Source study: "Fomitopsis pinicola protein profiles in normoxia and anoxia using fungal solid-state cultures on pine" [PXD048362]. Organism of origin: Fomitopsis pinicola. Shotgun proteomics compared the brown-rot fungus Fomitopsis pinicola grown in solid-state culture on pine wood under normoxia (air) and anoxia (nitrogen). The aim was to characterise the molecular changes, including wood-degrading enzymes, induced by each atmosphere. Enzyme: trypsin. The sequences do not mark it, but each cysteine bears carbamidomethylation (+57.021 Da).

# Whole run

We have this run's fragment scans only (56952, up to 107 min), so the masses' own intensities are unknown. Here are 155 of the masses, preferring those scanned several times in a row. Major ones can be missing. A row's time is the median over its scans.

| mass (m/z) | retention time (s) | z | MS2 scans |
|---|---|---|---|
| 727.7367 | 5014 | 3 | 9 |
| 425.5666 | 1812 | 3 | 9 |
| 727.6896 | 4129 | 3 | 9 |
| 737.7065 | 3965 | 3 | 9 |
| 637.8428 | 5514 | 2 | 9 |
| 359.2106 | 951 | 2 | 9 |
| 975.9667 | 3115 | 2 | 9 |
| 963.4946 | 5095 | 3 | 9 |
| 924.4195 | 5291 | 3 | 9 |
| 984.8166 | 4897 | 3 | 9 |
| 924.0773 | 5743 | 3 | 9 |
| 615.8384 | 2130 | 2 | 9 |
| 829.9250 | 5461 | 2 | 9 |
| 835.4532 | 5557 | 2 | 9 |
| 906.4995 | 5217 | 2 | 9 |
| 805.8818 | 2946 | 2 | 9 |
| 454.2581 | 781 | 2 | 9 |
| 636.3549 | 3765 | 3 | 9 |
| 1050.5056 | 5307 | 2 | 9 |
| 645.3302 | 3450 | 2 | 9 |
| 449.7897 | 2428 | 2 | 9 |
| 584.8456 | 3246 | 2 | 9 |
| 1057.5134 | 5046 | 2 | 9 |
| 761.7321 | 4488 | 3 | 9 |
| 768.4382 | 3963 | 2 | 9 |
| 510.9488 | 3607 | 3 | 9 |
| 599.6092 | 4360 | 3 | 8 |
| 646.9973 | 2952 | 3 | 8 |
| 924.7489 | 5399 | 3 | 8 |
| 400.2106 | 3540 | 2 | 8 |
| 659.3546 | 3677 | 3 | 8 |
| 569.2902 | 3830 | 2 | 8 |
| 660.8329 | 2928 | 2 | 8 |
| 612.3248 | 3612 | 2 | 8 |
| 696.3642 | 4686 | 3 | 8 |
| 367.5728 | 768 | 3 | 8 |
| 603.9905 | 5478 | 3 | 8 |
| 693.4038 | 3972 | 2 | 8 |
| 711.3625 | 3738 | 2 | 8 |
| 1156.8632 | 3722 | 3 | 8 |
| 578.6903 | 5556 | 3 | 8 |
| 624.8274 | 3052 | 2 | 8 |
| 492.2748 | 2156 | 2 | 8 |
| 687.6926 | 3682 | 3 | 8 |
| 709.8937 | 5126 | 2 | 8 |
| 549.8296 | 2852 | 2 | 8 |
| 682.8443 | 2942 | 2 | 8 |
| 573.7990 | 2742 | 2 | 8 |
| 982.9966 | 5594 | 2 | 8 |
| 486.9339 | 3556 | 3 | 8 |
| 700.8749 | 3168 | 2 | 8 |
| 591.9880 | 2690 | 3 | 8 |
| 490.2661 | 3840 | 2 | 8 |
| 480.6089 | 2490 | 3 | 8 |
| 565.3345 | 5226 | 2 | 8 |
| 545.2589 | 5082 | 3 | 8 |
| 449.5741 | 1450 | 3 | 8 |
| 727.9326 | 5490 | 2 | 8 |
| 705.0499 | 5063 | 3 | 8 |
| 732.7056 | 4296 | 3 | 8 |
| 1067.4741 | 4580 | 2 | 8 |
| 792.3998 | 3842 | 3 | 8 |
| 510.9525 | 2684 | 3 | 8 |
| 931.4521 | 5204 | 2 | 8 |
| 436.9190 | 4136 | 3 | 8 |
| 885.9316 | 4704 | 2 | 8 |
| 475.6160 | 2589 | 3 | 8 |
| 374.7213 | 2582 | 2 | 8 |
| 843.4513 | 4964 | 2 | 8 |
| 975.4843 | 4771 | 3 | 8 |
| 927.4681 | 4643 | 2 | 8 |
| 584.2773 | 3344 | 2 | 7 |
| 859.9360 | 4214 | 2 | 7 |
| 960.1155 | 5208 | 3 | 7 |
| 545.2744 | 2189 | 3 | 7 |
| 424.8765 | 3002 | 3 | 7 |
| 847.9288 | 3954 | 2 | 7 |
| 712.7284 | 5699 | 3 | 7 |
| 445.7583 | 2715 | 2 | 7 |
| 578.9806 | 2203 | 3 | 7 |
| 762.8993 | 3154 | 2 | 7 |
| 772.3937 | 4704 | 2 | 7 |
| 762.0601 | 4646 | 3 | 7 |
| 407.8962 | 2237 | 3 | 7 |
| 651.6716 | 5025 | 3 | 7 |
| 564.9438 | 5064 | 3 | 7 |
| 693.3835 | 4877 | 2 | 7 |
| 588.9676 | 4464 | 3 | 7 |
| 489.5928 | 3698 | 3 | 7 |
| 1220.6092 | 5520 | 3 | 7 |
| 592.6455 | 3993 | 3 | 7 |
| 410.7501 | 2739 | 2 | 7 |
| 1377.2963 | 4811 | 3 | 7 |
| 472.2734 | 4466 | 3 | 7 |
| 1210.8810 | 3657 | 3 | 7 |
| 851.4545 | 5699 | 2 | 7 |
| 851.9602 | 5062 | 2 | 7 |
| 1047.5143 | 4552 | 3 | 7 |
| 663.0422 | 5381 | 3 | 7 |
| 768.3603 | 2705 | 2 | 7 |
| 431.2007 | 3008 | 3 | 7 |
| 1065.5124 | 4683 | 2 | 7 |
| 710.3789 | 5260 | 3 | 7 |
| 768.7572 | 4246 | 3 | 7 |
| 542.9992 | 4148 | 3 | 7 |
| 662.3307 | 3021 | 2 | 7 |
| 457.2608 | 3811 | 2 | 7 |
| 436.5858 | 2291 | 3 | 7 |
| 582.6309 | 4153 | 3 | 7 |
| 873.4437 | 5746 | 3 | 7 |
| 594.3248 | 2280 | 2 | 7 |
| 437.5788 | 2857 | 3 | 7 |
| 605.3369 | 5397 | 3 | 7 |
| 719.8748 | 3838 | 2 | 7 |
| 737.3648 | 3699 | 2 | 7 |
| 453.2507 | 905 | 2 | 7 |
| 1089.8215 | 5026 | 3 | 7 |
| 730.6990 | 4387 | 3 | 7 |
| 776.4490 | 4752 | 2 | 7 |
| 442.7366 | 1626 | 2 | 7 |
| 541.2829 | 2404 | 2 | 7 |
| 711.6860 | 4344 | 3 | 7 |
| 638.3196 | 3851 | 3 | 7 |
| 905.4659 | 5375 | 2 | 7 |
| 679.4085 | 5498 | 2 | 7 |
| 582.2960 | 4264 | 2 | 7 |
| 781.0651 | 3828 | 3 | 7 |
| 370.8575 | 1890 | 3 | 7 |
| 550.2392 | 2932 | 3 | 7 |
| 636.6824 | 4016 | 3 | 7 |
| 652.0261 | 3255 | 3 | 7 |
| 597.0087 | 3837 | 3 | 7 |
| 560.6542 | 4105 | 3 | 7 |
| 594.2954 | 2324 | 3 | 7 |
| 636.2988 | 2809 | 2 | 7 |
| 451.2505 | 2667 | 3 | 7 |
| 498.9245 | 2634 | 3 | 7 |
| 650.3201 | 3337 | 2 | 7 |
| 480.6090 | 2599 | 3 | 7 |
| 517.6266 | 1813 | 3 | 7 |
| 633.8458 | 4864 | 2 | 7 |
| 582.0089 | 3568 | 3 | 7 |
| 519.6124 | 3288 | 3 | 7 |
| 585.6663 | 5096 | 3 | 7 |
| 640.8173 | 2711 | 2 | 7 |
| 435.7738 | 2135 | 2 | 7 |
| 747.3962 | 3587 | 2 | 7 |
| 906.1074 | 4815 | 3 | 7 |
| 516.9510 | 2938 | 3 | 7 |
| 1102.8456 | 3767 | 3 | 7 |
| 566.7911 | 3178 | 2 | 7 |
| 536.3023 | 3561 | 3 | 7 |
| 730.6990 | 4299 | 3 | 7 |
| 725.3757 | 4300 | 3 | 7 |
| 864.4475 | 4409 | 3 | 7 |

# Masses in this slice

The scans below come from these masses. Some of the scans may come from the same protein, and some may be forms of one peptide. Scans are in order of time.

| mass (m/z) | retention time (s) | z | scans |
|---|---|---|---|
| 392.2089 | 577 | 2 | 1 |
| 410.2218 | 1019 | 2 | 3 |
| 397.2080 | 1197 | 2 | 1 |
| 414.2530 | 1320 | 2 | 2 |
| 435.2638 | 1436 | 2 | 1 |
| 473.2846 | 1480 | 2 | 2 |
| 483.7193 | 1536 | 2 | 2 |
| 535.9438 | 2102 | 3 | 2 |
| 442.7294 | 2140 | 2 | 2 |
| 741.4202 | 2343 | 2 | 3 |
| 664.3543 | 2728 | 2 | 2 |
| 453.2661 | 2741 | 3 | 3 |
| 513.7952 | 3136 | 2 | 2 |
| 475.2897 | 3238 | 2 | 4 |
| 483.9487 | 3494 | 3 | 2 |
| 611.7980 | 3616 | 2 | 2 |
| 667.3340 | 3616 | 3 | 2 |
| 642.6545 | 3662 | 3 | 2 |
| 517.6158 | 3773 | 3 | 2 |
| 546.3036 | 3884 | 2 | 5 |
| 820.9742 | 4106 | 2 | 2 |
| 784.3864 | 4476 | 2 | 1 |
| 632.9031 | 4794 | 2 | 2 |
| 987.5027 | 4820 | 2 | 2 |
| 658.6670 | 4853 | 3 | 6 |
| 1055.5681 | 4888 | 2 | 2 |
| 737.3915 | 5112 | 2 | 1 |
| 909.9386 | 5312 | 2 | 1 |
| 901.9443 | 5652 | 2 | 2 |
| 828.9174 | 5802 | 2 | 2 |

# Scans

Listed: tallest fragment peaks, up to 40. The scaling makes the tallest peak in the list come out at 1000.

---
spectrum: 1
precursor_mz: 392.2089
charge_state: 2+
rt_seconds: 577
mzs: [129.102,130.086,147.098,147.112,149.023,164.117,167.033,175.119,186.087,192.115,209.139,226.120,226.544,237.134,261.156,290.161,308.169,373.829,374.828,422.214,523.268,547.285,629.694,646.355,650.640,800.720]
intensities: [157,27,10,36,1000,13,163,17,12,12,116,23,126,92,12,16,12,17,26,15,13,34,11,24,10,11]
Labelled peaks: nothing assigned
Best match: unidentified

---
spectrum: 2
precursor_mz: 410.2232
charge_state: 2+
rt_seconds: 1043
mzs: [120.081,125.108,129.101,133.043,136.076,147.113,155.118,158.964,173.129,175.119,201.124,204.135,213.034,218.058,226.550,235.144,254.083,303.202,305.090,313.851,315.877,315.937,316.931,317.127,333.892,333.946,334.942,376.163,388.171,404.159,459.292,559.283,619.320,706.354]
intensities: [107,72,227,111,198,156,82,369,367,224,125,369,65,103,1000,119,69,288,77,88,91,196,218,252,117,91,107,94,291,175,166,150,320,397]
Labelled peaks: 147.113 -> y1; 204.135 -> y2; 303.202 -> y3; 459.292 -> y5; 619.320 -> y6; 706.354 -> y7; 201.124 -> b2; 129.101 -> y1-H2O; 173.129 -> a2; 305.090 -> internal SCG; 317.127 -> internal CGV; 404.159 -> internal SCGV; 133.043 -> immonium C(cam)
Best match: LSCGVVGK 99%
Source protein: Dihydrodipicolinate synthetase (FOMPIDRAFT_1059824, S8EDV2, Fomitopsis schrenkii)

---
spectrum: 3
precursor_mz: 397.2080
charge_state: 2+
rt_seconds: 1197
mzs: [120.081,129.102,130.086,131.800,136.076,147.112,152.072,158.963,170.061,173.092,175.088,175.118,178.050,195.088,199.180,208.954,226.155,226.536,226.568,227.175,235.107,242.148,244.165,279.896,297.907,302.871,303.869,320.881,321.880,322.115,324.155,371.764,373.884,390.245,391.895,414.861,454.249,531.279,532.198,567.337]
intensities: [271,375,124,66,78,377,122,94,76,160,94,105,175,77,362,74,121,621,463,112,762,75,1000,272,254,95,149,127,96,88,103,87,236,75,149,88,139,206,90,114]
Labelled peaks: nothing assigned
Best match: unidentified

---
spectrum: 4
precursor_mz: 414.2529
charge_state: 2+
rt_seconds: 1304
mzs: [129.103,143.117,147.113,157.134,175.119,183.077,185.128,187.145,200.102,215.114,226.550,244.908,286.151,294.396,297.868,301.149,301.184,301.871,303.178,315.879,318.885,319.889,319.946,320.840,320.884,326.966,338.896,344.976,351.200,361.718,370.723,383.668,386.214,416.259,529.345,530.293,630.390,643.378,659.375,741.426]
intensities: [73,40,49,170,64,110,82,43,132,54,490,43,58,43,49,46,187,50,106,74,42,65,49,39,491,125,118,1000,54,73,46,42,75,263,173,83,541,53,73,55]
Labelled peaks: 147.113 -> y1; 301.184 -> y3; 530.293 -> y5; 643.378 -> y6; 185.128 -> b2; 129.103 -> y1-H2O; 157.134 -> a2
Best match: ALITQPGK 90%
Source protein: Enoyl reductase (ER) domain-containing protein (FOMPIDRAFT_1031239, S8FKA1, Fomitopsis schrenkii)

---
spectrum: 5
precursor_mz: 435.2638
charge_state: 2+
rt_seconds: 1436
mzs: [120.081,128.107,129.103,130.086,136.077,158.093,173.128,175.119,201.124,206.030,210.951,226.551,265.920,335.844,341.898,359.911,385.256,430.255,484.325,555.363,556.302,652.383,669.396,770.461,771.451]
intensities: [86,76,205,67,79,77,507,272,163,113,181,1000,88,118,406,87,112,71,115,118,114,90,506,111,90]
Labelled peaks: 175.119 -> y1; 385.256 -> y3; 484.325 -> y4; 555.363 -> y5; 770.461 -> y7; 201.124 -> b2; 158.093 -> y1-NH3; 652.383 -> y6-NH3; 173.128 -> a2
Best match: VTNAVLPR 99%
Source protein: NAD-binding protein (FOMPIDRAFT_147669, S8DZ23, Fomitopsis schrenkii)

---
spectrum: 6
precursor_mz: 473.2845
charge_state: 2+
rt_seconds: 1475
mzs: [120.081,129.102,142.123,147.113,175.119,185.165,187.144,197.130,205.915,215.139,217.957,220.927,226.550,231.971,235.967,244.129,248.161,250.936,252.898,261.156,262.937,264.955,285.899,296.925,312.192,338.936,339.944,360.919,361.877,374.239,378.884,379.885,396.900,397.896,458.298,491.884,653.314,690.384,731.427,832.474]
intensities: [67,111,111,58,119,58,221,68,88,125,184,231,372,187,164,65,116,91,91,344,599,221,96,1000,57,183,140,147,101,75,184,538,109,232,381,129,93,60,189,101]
Labelled peaks: 147.113 -> y1; 248.161 -> y2; 458.298 -> y4; 731.427 -> y7; 832.474 -> y8; 215.139 -> b2; 129.102 -> y1-H2O; 197.130 -> b2-H2O; 187.144 -> a2
Best match: LTSSVPITK 99%
Source protein: Dihydrodipicolinate synthetase (FOMPIDRAFT_1059824, S8EDV2, Fomitopsis schrenkii)

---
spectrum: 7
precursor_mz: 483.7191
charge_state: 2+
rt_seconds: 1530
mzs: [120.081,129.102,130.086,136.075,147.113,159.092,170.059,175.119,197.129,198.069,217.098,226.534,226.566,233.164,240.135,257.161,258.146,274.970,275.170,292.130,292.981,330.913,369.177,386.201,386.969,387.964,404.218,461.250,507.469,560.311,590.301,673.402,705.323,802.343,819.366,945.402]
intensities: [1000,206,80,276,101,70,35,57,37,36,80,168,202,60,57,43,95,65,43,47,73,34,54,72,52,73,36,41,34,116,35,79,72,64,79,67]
Labelled peaks: 147.113 -> y1; 275.170 -> y2; 404.218 -> y3; 590.301 -> y4; 705.323 -> y5; 819.366 -> y6; 129.102 -> y1-H2O; 130.086 -> y1-NH3; 257.161 -> y2-H2O; 258.146 -> y2-NH3; 386.201 -> y3-H2O; 802.343 -> y6-NH3; 120.081 -> immonium F; 159.092 -> immonium W
Best match: FNDWEQK 99%
Source protein: proline--tRNA ligase (FOMPIDRAFT_1128514, S8DXT1, Fomitopsis schrenkii)

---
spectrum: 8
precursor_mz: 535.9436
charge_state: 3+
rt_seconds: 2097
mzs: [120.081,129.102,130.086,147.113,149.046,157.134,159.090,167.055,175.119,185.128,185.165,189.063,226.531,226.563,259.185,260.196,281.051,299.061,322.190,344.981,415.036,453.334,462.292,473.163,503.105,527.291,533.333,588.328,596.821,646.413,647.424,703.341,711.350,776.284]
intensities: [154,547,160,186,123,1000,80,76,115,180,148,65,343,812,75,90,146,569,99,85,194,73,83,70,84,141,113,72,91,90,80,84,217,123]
Labelled peaks: 147.113 -> y1; 260.196 -> y2; 462.292 -> y4; 533.333 -> y5; 646.413 -> y6; 596.821 -> y10^2+; 711.350 -> y12^2+; 185.128 -> b2; 129.102 -> y1-H2O; 130.086 -> y1-NH3; 157.134 -> a2
Best match: AINDKCEELATTLK 99%
Source protein: proline--tRNA ligase (FOMPIDRAFT_1128514, S8DXT1, Fomitopsis schrenkii)

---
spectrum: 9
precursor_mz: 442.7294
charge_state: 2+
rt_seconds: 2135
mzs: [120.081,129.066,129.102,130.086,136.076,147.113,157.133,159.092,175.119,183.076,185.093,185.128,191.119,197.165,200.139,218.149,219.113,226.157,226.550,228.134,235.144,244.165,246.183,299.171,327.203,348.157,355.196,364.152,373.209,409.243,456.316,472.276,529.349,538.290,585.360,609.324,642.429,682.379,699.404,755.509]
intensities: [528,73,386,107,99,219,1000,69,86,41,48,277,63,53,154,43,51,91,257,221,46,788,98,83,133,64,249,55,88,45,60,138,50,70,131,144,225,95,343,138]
Labelled peaks: 147.113 -> y1; 246.183 -> y2; 409.243 -> y3; 538.290 -> y4; 609.324 -> y5; 129.066 -> b2; 129.102 -> y1-H2O; 130.086 -> y1-NH3; 348.157 -> internal FAE; 364.152 -> internal AEY; 120.081 -> immonium F; 136.076 -> immonium Y
Best match: GAFAEYVK 99%
Source protein: Enoyl reductase (ER) domain-containing protein (FOMPIDRAFT_1031239, S8FKA1, Fomitopsis schrenkii)
Probable co-eluting peptide: ALNLVEPK, 2+, precursor 442.27. Ions: 185.128 -> b2; 244.165 -> y2; 299.171 -> b3; 373.209 -> y3; 472.276 -> y4; 585.360 -> y5; 699.404 -> y6

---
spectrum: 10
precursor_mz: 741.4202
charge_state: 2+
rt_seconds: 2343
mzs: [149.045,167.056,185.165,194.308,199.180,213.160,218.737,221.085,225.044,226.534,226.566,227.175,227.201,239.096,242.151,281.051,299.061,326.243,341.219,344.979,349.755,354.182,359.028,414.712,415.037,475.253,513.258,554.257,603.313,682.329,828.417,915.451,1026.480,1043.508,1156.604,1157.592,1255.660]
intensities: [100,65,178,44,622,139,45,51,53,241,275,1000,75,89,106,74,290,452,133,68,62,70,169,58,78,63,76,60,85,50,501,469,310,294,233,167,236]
Labelled peaks: 475.253 -> y4; 603.313 -> y5; 828.417 -> y7; 414.712 -> y7^2+; 915.451 -> y8; 1043.508 -> y9; 1156.604 -> y10; 1255.660 -> y11; 227.175 -> b2; 326.243 -> b3; 1026.480 -> y9-NH3; 513.258 -> y9-H2O^2+; 199.180 -> a2; 185.165 -> internal IV-CO; 213.160 -> internal IV; 242.151 -> internal IQ; 341.219 -> internal VIQ; 554.257 -> internal PQQEA
Best match: IIVIQSPQQEAQK 99%
Source protein: Enoyl reductase (ER) domain-containing protein (FOMPIDRAFT_1031239, S8FKA1, Fomitopsis schrenkii)

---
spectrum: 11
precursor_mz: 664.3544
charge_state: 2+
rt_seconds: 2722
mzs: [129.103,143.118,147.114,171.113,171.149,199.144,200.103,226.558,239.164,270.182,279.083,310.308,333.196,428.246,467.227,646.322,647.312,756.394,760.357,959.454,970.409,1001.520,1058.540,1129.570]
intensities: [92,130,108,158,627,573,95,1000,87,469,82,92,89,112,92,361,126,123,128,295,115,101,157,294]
Labelled peaks: 147.114 -> y1; 333.196 -> y2; 646.322 -> y5; 760.357 -> y6; 959.454 -> y8; 1058.540 -> y9; 1129.570 -> y10; 199.144 -> b2; 270.182 -> b3; 129.103 -> y1-H2O; 171.149 -> a2; 143.118 -> internal VA-CO; 171.113 -> internal VA; 200.103 -> internal AQ
Best match: VVAVAQNPTDWK 99%
Source protein: Enoyl reductase (ER) domain-containing protein (FOMPIDRAFT_1031239, S8FKA1, Fomitopsis schrenkii)

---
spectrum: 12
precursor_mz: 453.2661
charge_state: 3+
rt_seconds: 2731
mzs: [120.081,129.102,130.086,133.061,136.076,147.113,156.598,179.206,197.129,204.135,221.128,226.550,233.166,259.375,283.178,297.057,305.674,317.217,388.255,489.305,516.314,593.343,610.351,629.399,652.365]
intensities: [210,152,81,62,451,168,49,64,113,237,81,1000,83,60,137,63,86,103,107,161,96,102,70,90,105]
Labelled peaks: 147.113 -> y1; 204.135 -> y2; 317.217 -> y3; 388.255 -> y4; 489.305 -> y5; 652.365 -> y6; 593.343 -> b5; 129.102 -> y1-H2O; 130.086 -> y1-NH3; 136.076 -> immonium Y
Best match: IQHTLIYTALGK 99%
Source protein: Enoyl reductase (ER) domain-containing protein (FOMPIDRAFT_1031239, S8FKA1, Fomitopsis schrenkii)

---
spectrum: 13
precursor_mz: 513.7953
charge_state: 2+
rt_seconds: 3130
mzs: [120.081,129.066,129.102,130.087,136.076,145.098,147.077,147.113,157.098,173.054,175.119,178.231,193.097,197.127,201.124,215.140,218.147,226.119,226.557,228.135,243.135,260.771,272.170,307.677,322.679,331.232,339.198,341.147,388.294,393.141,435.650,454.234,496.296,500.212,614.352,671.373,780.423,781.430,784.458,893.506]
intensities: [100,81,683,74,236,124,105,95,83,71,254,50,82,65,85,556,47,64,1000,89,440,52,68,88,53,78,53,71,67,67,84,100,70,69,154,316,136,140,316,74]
Labelled peaks: 147.113 -> y1; 218.147 -> y2; 331.232 -> y3; 614.352 -> y6; 307.677 -> y6^2+; 671.373 -> y7; 784.458 -> y8; 243.135 -> b2; 129.102 -> y1-H2O; 130.087 -> y1-NH3; 201.124 -> y2-NH3; 215.140 -> a2; 226.119 -> internal GPA; 341.147 -> internal GPAD
Best match: LEIGPADLAK 50%; alternatively LEIGPADIAK 50%
Source protein: proline--tRNA ligase (FOMPIDRAFT_1128514, S8DXT1, Fomitopsis schrenkii)

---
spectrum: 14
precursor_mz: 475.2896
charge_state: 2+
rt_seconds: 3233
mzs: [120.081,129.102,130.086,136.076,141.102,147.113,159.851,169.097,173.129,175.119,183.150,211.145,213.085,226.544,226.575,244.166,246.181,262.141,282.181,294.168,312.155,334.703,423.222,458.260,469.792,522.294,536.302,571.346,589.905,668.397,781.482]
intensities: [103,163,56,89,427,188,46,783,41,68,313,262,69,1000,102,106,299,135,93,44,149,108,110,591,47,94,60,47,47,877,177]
Labelled peaks: 147.113 -> y1; 246.181 -> y2; 458.260 -> y4; 571.346 -> y5; 668.397 -> y6; 334.703 -> y6^2+; 781.482 -> y7; 169.097 -> b2; 282.181 -> b3; 129.102 -> y1-H2O; 130.086 -> y1-NH3; 141.102 -> a2; 183.150 -> internal PL-CO; 211.145 -> internal PL; 213.085 -> internal PD; 312.155 -> internal PDV; 423.222 -> internal PLPD; 522.294 -> internal PLPDV
Best match: APLPLPDVK 99%
Source protein: proline--tRNA ligase (FOMPIDRAFT_1128514, S8DXT1, Fomitopsis schrenkii)

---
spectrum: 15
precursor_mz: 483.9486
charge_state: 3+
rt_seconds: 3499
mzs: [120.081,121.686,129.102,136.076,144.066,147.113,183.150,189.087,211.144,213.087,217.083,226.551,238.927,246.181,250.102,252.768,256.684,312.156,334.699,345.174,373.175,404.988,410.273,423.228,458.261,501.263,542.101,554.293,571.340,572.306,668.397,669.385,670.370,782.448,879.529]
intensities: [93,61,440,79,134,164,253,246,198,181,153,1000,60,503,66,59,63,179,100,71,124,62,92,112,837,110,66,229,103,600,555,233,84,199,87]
Compared with scan 14, this peptide measures about 500.26 Da heavier. The peaks in common include that scan's y1, y2, y4, y5, y6 and y6^2+. Shifted by that mass: that scan's b3 to 782.448 (b8 here).
Labelled peaks: 147.113 -> y1; 246.181 -> y2; 458.261 -> y4; 571.340 -> y5; 668.397 -> y6; 334.699 -> y6^2+; 217.083 -> b2; 373.175 -> b4; 501.263 -> b5; 572.306 -> b6; 782.448 -> b8; 129.102 -> y1-H2O; 554.293 -> b6-H2O; 189.087 -> a2; 183.150 -> internal PL-CO; 211.144 -> internal PL; 213.087 -> internal PD; 312.156 -> internal PDV; 410.273 -> internal KAPL; 423.228 -> internal PLPD
Best match: DTGVKAPLPLPDVK 99%
Source protein: proline--tRNA ligase (FOMPIDRAFT_1128514, S8DXT1, Fomitopsis schrenkii)

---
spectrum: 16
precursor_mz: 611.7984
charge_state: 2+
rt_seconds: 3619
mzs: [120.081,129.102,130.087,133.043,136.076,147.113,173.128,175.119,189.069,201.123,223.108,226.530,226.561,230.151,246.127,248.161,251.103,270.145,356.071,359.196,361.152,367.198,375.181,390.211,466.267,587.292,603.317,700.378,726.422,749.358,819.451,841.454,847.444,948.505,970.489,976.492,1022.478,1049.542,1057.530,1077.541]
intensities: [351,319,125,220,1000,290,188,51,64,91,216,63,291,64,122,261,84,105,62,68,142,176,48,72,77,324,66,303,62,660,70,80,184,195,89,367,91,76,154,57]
Labelled peaks: 175.119 -> y1; 390.211 -> y3; 749.358 -> y6; 375.181 -> y6^2+; 1022.478 -> y8; 201.123 -> b2; 361.152 -> b3; 173.128 -> a2; 120.081 -> immonium F; 133.043 -> immonium C(cam)
Best match: SLCIPFDQSR 99%
Source protein: proline--tRNA ligase (FOMPIDRAFT_1128514, S8DXT1, Fomitopsis schrenkii)
Probable co-eluting peptide: RAPFDLFETK, 2+, precursor 612.32. Ions: 147.113 -> y1; 248.161 -> y2; 587.292 -> b5; 700.378 -> b6; 847.444 -> b7; 976.492 -> b8; 1077.541 -> b9

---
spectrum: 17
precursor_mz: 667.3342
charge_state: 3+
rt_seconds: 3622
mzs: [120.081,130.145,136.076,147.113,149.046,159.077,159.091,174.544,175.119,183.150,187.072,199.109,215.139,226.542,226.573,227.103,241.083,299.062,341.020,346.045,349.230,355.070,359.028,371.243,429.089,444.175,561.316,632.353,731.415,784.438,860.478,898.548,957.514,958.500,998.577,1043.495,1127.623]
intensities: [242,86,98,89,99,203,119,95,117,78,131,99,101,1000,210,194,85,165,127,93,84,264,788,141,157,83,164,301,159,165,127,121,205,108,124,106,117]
Labelled peaks: 175.119 -> y1; 561.316 -> y4; 632.353 -> y5; 731.415 -> y6; 860.478 -> y7; 957.514 -> y8; 1043.495 -> b9; 120.081 -> immonium F; 159.091 -> immonium W
Best match: EKDHIEGFSPEVAWVTR 90%
Source protein: proline--tRNA ligase (FOMPIDRAFT_1128514, S8DXT1, Fomitopsis schrenkii)
Probable co-eluting peptide: DAQELAELETLNNGKPVR, 3+, precursor 666.35. Ions: 187.072 -> b2; 371.243 -> y3; 444.175 -> b4; 998.577 -> y9; 1127.623 -> y10

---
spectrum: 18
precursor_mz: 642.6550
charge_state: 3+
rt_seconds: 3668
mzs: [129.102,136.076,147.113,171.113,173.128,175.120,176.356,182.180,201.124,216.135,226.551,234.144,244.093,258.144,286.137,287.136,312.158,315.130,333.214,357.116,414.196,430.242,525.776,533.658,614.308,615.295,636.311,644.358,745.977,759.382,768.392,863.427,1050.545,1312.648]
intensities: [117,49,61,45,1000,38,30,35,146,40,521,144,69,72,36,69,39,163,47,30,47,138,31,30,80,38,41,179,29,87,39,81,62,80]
Labelled peaks: 147.113 -> y1; 234.144 -> y2; 333.214 -> y3; 644.358 -> y6; 759.382 -> y7; 1050.545 -> y9; 525.776 -> y9^2+; 1312.648 -> y11; 863.427 -> y16^2+; 201.124 -> b2; 258.144 -> b3; 614.308 -> b7; 129.102 -> y1-H2O; 216.135 -> y2-H2O; 173.128 -> a2; 171.113 -> internal LG; 244.093 -> internal GAD; 286.137 -> internal DAV; 315.130 -> internal GADA; 136.076 -> immonium Y
Best match: SLGADAVFDYKDPDVVSK 99%
Source protein: Enoyl reductase (ER) domain-containing protein (FOMPIDRAFT_1031239, S8FKA1, Fomitopsis schrenkii)

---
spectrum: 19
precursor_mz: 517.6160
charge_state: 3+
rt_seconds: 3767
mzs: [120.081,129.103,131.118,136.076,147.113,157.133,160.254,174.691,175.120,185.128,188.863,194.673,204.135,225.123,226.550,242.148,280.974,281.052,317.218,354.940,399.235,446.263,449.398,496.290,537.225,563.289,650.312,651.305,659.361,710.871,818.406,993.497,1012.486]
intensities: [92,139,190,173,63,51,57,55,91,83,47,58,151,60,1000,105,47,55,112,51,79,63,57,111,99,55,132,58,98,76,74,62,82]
Labelled peaks: 147.113 -> y1; 204.135 -> y2; 317.218 -> y3; 446.263 -> y4; 818.406 -> y7; 1012.486 -> y9; 563.289 -> y10^2+; 242.148 -> b2; 129.103 -> y1-H2O; 710.871 -> y13-NH3^2+; 225.123 -> b2-NH3
Best match: IQALLGHADWELGK 99%
Source protein: Dihydrodipicolinate synthetase (FOMPIDRAFT_1059824, S8EDV2, Fomitopsis schrenkii)
Probable co-eluting peptide: RLEPYQIICAMR, 3+, precursor 517.27. Ions: 175.120 -> y1; 399.235 -> b3; 496.290 -> b4; 537.225 -> y4; 650.312 -> y5

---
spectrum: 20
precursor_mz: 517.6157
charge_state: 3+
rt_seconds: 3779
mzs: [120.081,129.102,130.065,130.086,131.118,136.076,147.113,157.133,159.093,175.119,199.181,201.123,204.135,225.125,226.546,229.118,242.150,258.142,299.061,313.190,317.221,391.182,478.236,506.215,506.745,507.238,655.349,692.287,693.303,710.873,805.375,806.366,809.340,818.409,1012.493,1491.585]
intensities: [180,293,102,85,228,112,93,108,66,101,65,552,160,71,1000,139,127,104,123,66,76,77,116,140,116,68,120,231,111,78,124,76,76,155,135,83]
Same precursor as scan 19 and at about the same time. The peaks in common include that scan's b2, y1, y2, y3, y7 and y9.
Labelled peaks: 147.113 -> y1; 204.135 -> y2; 317.221 -> y3; 818.409 -> y7; 478.236 -> y8^2+; 1012.493 -> y9; 506.745 -> y9^2+; 655.349 -> y12^2+; 242.150 -> b2; 313.190 -> b3; 129.102 -> y1-H2O; 130.086 -> y1-NH3; 710.873 -> y13-NH3^2+; 225.125 -> b2-NH3; 159.093 -> immonium W
Best match: IQALLGHADWELGK 99%
Source protein: Dihydrodipicolinate synthetase (FOMPIDRAFT_1059824, S8EDV2, Fomitopsis schrenkii)

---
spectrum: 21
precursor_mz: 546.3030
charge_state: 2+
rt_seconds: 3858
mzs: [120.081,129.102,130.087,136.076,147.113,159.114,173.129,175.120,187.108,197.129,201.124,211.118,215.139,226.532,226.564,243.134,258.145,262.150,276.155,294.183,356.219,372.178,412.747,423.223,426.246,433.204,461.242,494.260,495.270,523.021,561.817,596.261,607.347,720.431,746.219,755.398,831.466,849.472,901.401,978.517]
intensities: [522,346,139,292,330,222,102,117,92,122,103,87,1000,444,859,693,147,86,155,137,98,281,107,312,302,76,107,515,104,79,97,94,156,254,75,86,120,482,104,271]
Labelled peaks: 147.113 -> y1; 276.155 -> y2; 423.223 -> y3; 494.260 -> y4; 607.347 -> y5; 720.431 -> y6; 849.472 -> y7; 978.517 -> y8; 243.134 -> b2; 372.178 -> b3; 129.102 -> y1-H2O; 130.087 -> y1-NH3; 258.145 -> y2-H2O; 831.466 -> y7-H2O; 215.139 -> a2; 356.219 -> internal ELI; 461.242 -> internal IAFE; 120.081 -> immonium F
Best match: LEELIAFEK 99%
Source protein: Dihydrodipicolinate synthetase (FOMPIDRAFT_1059824, S8EDV2, Fomitopsis schrenkii)

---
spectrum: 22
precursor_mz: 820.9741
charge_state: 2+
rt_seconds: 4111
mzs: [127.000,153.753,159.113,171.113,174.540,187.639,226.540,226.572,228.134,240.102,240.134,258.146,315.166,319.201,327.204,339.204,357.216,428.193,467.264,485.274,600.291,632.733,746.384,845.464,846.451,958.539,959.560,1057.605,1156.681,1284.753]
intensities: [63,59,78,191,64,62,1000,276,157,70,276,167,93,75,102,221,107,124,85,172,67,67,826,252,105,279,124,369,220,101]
Labelled peaks: 319.201 -> y3; 746.384 -> y7; 845.464 -> y8; 958.539 -> y9; 1057.605 -> y10; 1156.681 -> y11; 1284.753 -> y12; 171.113 -> b2; 258.146 -> b3; 357.216 -> b4; 485.274 -> b5; 240.134 -> b3-H2O; 339.204 -> b4-H2O; 467.264 -> b5-H2O; 228.134 -> internal VQ; 315.166 -> internal SVQ; 327.204 -> internal VQV
Best match: VASVQVVIVPCGITAK 99%
Source protein: proline--tRNA ligase (FOMPIDRAFT_1128514, S8DXT1, Fomitopsis schrenkii)

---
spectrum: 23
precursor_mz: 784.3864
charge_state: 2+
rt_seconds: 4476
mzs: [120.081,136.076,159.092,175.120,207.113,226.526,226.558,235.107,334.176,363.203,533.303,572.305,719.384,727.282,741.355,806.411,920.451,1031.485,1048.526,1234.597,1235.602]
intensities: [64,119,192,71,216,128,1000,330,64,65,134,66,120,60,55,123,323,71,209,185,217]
Labelled peaks: 175.120 -> y1; 363.203 -> y3; 533.303 -> y5; 719.384 -> y6; 806.411 -> y7; 920.451 -> y8; 1048.526 -> y9; 1234.597 -> y10; 235.107 -> b2; 334.176 -> b3; 1031.485 -> y9-NH3; 207.113 -> a2; 136.076 -> immonium Y; 159.092 -> immonium W; 1235.602 -> y10 isotope
Best match: AYVWQNSWGLSTR 99%
Source protein: proline--tRNA ligase (FOMPIDRAFT_1128514, S8DXT1, Fomitopsis schrenkii)

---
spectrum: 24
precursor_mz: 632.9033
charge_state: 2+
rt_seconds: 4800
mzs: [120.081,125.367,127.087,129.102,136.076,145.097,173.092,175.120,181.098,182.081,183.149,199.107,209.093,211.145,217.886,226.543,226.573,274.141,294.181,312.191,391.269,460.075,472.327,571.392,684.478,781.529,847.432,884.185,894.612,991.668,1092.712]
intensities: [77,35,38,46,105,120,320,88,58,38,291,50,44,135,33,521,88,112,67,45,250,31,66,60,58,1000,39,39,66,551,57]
Labelled peaks: 175.120 -> y1; 472.327 -> y4; 571.392 -> y5; 684.478 -> y6; 781.529 -> y7; 391.269 -> y7^2+; 894.612 -> y8; 991.668 -> y9; 1092.712 -> y10; 173.092 -> b2; 274.141 -> b3; 145.097 -> a2; 181.098 -> internal TP-H2O; 183.149 -> internal PI-CO; 199.107 -> internal TP; 211.145 -> internal PI; 294.181 -> internal TPI-H2O; 312.191 -> internal TPI
Best match: TATPIPLVIIAR 99%
Source protein: proline--tRNA ligase (FOMPIDRAFT_1128514, S8DXT1, Fomitopsis schrenkii)

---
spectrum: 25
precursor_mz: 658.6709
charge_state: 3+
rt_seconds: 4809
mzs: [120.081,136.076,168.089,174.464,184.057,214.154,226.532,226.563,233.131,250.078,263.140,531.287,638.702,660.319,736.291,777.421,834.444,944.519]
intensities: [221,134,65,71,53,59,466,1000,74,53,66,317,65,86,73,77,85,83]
Labelled peaks: 531.287 -> y5; 777.421 -> y7; 834.444 -> y8; 120.081 -> immonium F; 136.076 -> immonium Y
Best match: FAGGLYTTTVEGFVPTTGR 60%
Source protein: proline--tRNA ligase (FOMPIDRAFT_1128514, S8DXT1, Fomitopsis schrenkii), if the peptide is right

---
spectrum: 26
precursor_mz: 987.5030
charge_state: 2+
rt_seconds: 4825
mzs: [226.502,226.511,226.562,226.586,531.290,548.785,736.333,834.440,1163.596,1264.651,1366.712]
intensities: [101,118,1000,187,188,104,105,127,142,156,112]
Labelled peaks: 531.290 -> y5; 834.440 -> y8; 1163.596 -> y11; 1264.651 -> y12
Best match: FAGGLYTTTVEGFVPTTGR 60%
Source protein: proline--tRNA ligase (FOMPIDRAFT_1128514, S8DXT1, Fomitopsis schrenkii), if the peptide is right

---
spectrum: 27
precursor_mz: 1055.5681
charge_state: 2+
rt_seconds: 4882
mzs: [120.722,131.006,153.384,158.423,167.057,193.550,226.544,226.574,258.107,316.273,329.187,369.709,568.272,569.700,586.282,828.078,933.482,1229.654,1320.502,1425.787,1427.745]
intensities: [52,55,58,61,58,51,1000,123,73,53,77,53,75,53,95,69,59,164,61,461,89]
Labelled peaks: 1229.654 -> y11; 1425.787 -> y13; 329.187 -> b4; 586.282 -> b6; 568.272 -> b6-H2O
Best match: TAGVQEVPVPSITDDEILVK 60%
Source protein: Enoyl reductase (ER) domain-containing protein (FOMPIDRAFT_1031239, S8FKA1, Fomitopsis schrenkii), if the peptide is right

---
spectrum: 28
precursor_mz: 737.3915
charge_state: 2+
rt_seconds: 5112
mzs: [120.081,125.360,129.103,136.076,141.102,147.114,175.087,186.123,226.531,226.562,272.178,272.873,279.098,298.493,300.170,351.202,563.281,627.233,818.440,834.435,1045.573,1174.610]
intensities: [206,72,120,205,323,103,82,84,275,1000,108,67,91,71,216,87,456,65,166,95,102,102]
Labelled peaks: 147.114 -> y1; 351.202 -> y3; 563.281 -> y5; 818.440 -> y8; 1045.573 -> y11; 1174.610 -> y12; 300.170 -> b2; 129.103 -> y1-H2O; 272.178 -> a2; 120.081 -> immonium F
Best match: LWEGGLAAIPDGFK 90%
Source protein: Enoyl reductase (ER) domain-containing protein (FOMPIDRAFT_1031239, S8FKA1, Fomitopsis schrenkii)

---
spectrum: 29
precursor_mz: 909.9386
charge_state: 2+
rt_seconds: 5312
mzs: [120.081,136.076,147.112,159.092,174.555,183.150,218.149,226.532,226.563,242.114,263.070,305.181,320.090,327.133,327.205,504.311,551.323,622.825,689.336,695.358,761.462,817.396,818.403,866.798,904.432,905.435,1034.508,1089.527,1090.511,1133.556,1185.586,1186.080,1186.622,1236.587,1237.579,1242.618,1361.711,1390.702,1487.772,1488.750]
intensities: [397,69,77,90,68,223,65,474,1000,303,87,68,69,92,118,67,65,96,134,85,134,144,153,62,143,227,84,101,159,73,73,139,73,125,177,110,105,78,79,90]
Labelled peaks: 147.112 -> y1; 218.149 -> y2; 305.181 -> y3; 551.323 -> y5; 761.462 -> y7; 263.070 -> b2; 320.090 -> b3; 120.081 -> immonium F; 136.076 -> immonium Y
Best match: DM(ox)GVQNSYFPIFVSAK 90%
Source protein: proline--tRNA ligase (FOMPIDRAFT_1128514, S8DXT1, Fomitopsis schrenkii)

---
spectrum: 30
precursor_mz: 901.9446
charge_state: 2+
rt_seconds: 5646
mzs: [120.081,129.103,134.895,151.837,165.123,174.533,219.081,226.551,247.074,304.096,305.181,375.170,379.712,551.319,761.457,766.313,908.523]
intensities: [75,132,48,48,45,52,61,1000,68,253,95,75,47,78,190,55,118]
Relative to scan 29, the neutral mass is about 15.99 Da lighter. The peaks in common include that scan's y3, y5 and y7. Shifted by that mass: scan 29's b2 to 247.074, b3 to 304.096.
Labelled peaks: 305.181 -> y3; 551.319 -> y5; 761.457 -> y7; 908.523 -> y8; 247.074 -> b2; 304.096 -> b3; 129.103 -> y1-H2O; 219.081 -> a2; 120.081 -> immonium F
Best match: DMGVQNSYFPIFVSAK 90%
Source protein: proline--tRNA ligase (FOMPIDRAFT_1128514, S8DXT1, Fomitopsis schrenkii)

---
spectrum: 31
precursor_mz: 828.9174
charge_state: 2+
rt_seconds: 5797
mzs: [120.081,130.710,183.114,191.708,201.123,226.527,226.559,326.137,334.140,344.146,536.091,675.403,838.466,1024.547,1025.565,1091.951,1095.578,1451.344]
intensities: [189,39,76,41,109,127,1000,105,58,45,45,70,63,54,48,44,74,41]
Labelled peaks: 675.403 -> y6; 838.466 -> y7; 1024.547 -> y8; 1095.578 -> y9; 344.146 -> b3; 326.137 -> b3-H2O; 201.123 -> a2; 334.140 -> internal DFA; 120.081 -> immonium F
Best match: EVDFAAWYTNVLTK 90%
Source protein: proline--tRNA ligase (FOMPIDRAFT_1128514, S8DXT1, Fomitopsis schrenkii)

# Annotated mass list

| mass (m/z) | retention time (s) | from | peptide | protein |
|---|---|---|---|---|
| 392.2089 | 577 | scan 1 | unknown | - |
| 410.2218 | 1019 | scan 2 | LSCGVVGK | Dihydrodipicolinate synthetase (S8EDV2) |
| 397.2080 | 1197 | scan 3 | unknown | - |
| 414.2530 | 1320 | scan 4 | ALITQPGK | Enoyl reductase (ER) domain-containing protein (S8FKA1) |
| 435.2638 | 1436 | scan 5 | VTNAVLPR | NAD-binding protein (S8DZ23) |
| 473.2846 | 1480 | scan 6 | LTSSVPITK | Dihydrodipicolinate synthetase (S8EDV2) |
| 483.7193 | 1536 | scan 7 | FNDWEQK | proline--tRNA ligase (S8DXT1) |
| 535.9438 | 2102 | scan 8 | AINDKCEELATTLK | proline--tRNA ligase (S8DXT1) |
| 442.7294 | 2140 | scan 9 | GAFAEYVK | Enoyl reductase (ER) domain-containing protein (S8FKA1) |
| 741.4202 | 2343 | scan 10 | IIVIQSPQQEAQK | Enoyl reductase (ER) domain-containing protein (S8FKA1) |
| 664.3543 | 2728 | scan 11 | VVAVAQNPTDWK | Enoyl reductase (ER) domain-containing protein (S8FKA1) |
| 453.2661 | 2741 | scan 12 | IQHTLIYTALGK | Enoyl reductase (ER) domain-containing protein (S8FKA1) |
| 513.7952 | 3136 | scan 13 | LEIGPADLAK (I or L uncertain) | proline--tRNA ligase (S8DXT1) |
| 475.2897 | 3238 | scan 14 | APLPLPDVK | proline--tRNA ligase (S8DXT1) |
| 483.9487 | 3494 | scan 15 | DTGVKAPLPLPDVK | proline--tRNA ligase (S8DXT1) |
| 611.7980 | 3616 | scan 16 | SLCIPFDQSR | proline--tRNA ligase (S8DXT1) |
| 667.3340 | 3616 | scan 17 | EKDHIEGFSPEVAWVTR | proline--tRNA ligase (S8DXT1) |
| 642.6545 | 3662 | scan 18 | SLGADAVFDYKDPDVVSK | Enoyl reductase (ER) domain-containing protein (S8FKA1) |
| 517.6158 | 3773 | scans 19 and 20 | IQALLGHADWELGK | Dihydrodipicolinate synthetase (S8EDV2) |
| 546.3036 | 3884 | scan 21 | LEELIAFEK | Dihydrodipicolinate synthetase (S8EDV2) |
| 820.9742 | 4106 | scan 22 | VASVQVVIVPCGITAK | proline--tRNA ligase (S8DXT1) |
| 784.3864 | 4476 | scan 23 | AYVWQNSWGLSTR | proline--tRNA ligase (S8DXT1) |
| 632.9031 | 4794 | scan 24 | TATPIPLVIIAR | proline--tRNA ligase (S8DXT1) |
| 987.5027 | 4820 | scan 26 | FAGGLYTTTVEGFVPTTGR (uncertain) | proline--tRNA ligase (S8DXT1), if the peptide is right |
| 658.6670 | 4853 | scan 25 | FAGGLYTTTVEGFVPTTGR (uncertain) | proline--tRNA ligase (S8DXT1), if the peptide is right |
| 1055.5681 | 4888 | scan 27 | TAGVQEVPVPSITDDEILVK (uncertain) | Enoyl reductase (ER) domain-containing protein (S8FKA1), if the peptide is right |
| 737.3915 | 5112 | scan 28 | LWEGGLAAIPDGFK | Enoyl reductase (ER) domain-containing protein (S8FKA1) |
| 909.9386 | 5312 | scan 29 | DM(ox)GVQNSYFPIFVSAK | proline--tRNA ligase (S8DXT1) |
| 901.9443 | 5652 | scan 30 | DMGVQNSYFPIFVSAK | proline--tRNA ligase (S8DXT1) |
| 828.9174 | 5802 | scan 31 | EVDFAAWYTNVLTK | proline--tRNA ligase (S8DXT1) |

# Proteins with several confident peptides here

- Scans 2, 6, 19, 20 and 21: 4 peptides of Dihydrodipicolinate synthetase (FOMPIDRAFT_1059824, S8EDV2, Fomitopsis schrenkii). These scans cover residues 176-183, 187-195, 247-260 and 299-307 of its 309 residues.
- Scans 4, 9, 10, 11, 12, 18 and 28: 7 peptides of Enoyl reductase (ER) domain-containing protein (FOMPIDRAFT_1031239, S8FKA1, Fomitopsis schrenkii). These scans cover residues 3-10, 31-42, 91-98, 190-207, 243-255, 262-273 and 314-327 of its 343 residues. Scan 27 may belong here too.
- Scans 7, 8, 13, 14, 15, 16, 17, 22, 23, 24, 29, 30 and 31: 12 peptides of proline--tRNA ligase (FOMPIDRAFT_1128514, S8DXT1, Fomitopsis schrenkii). These scans cover residues 61-72, 219-232, 268-283, 288-304, 466-478, 499-514, 522-535, 555-561, 567-576, 585-598 and 679-688 of its 716 residues. Scans 25 and 26 may belong here too.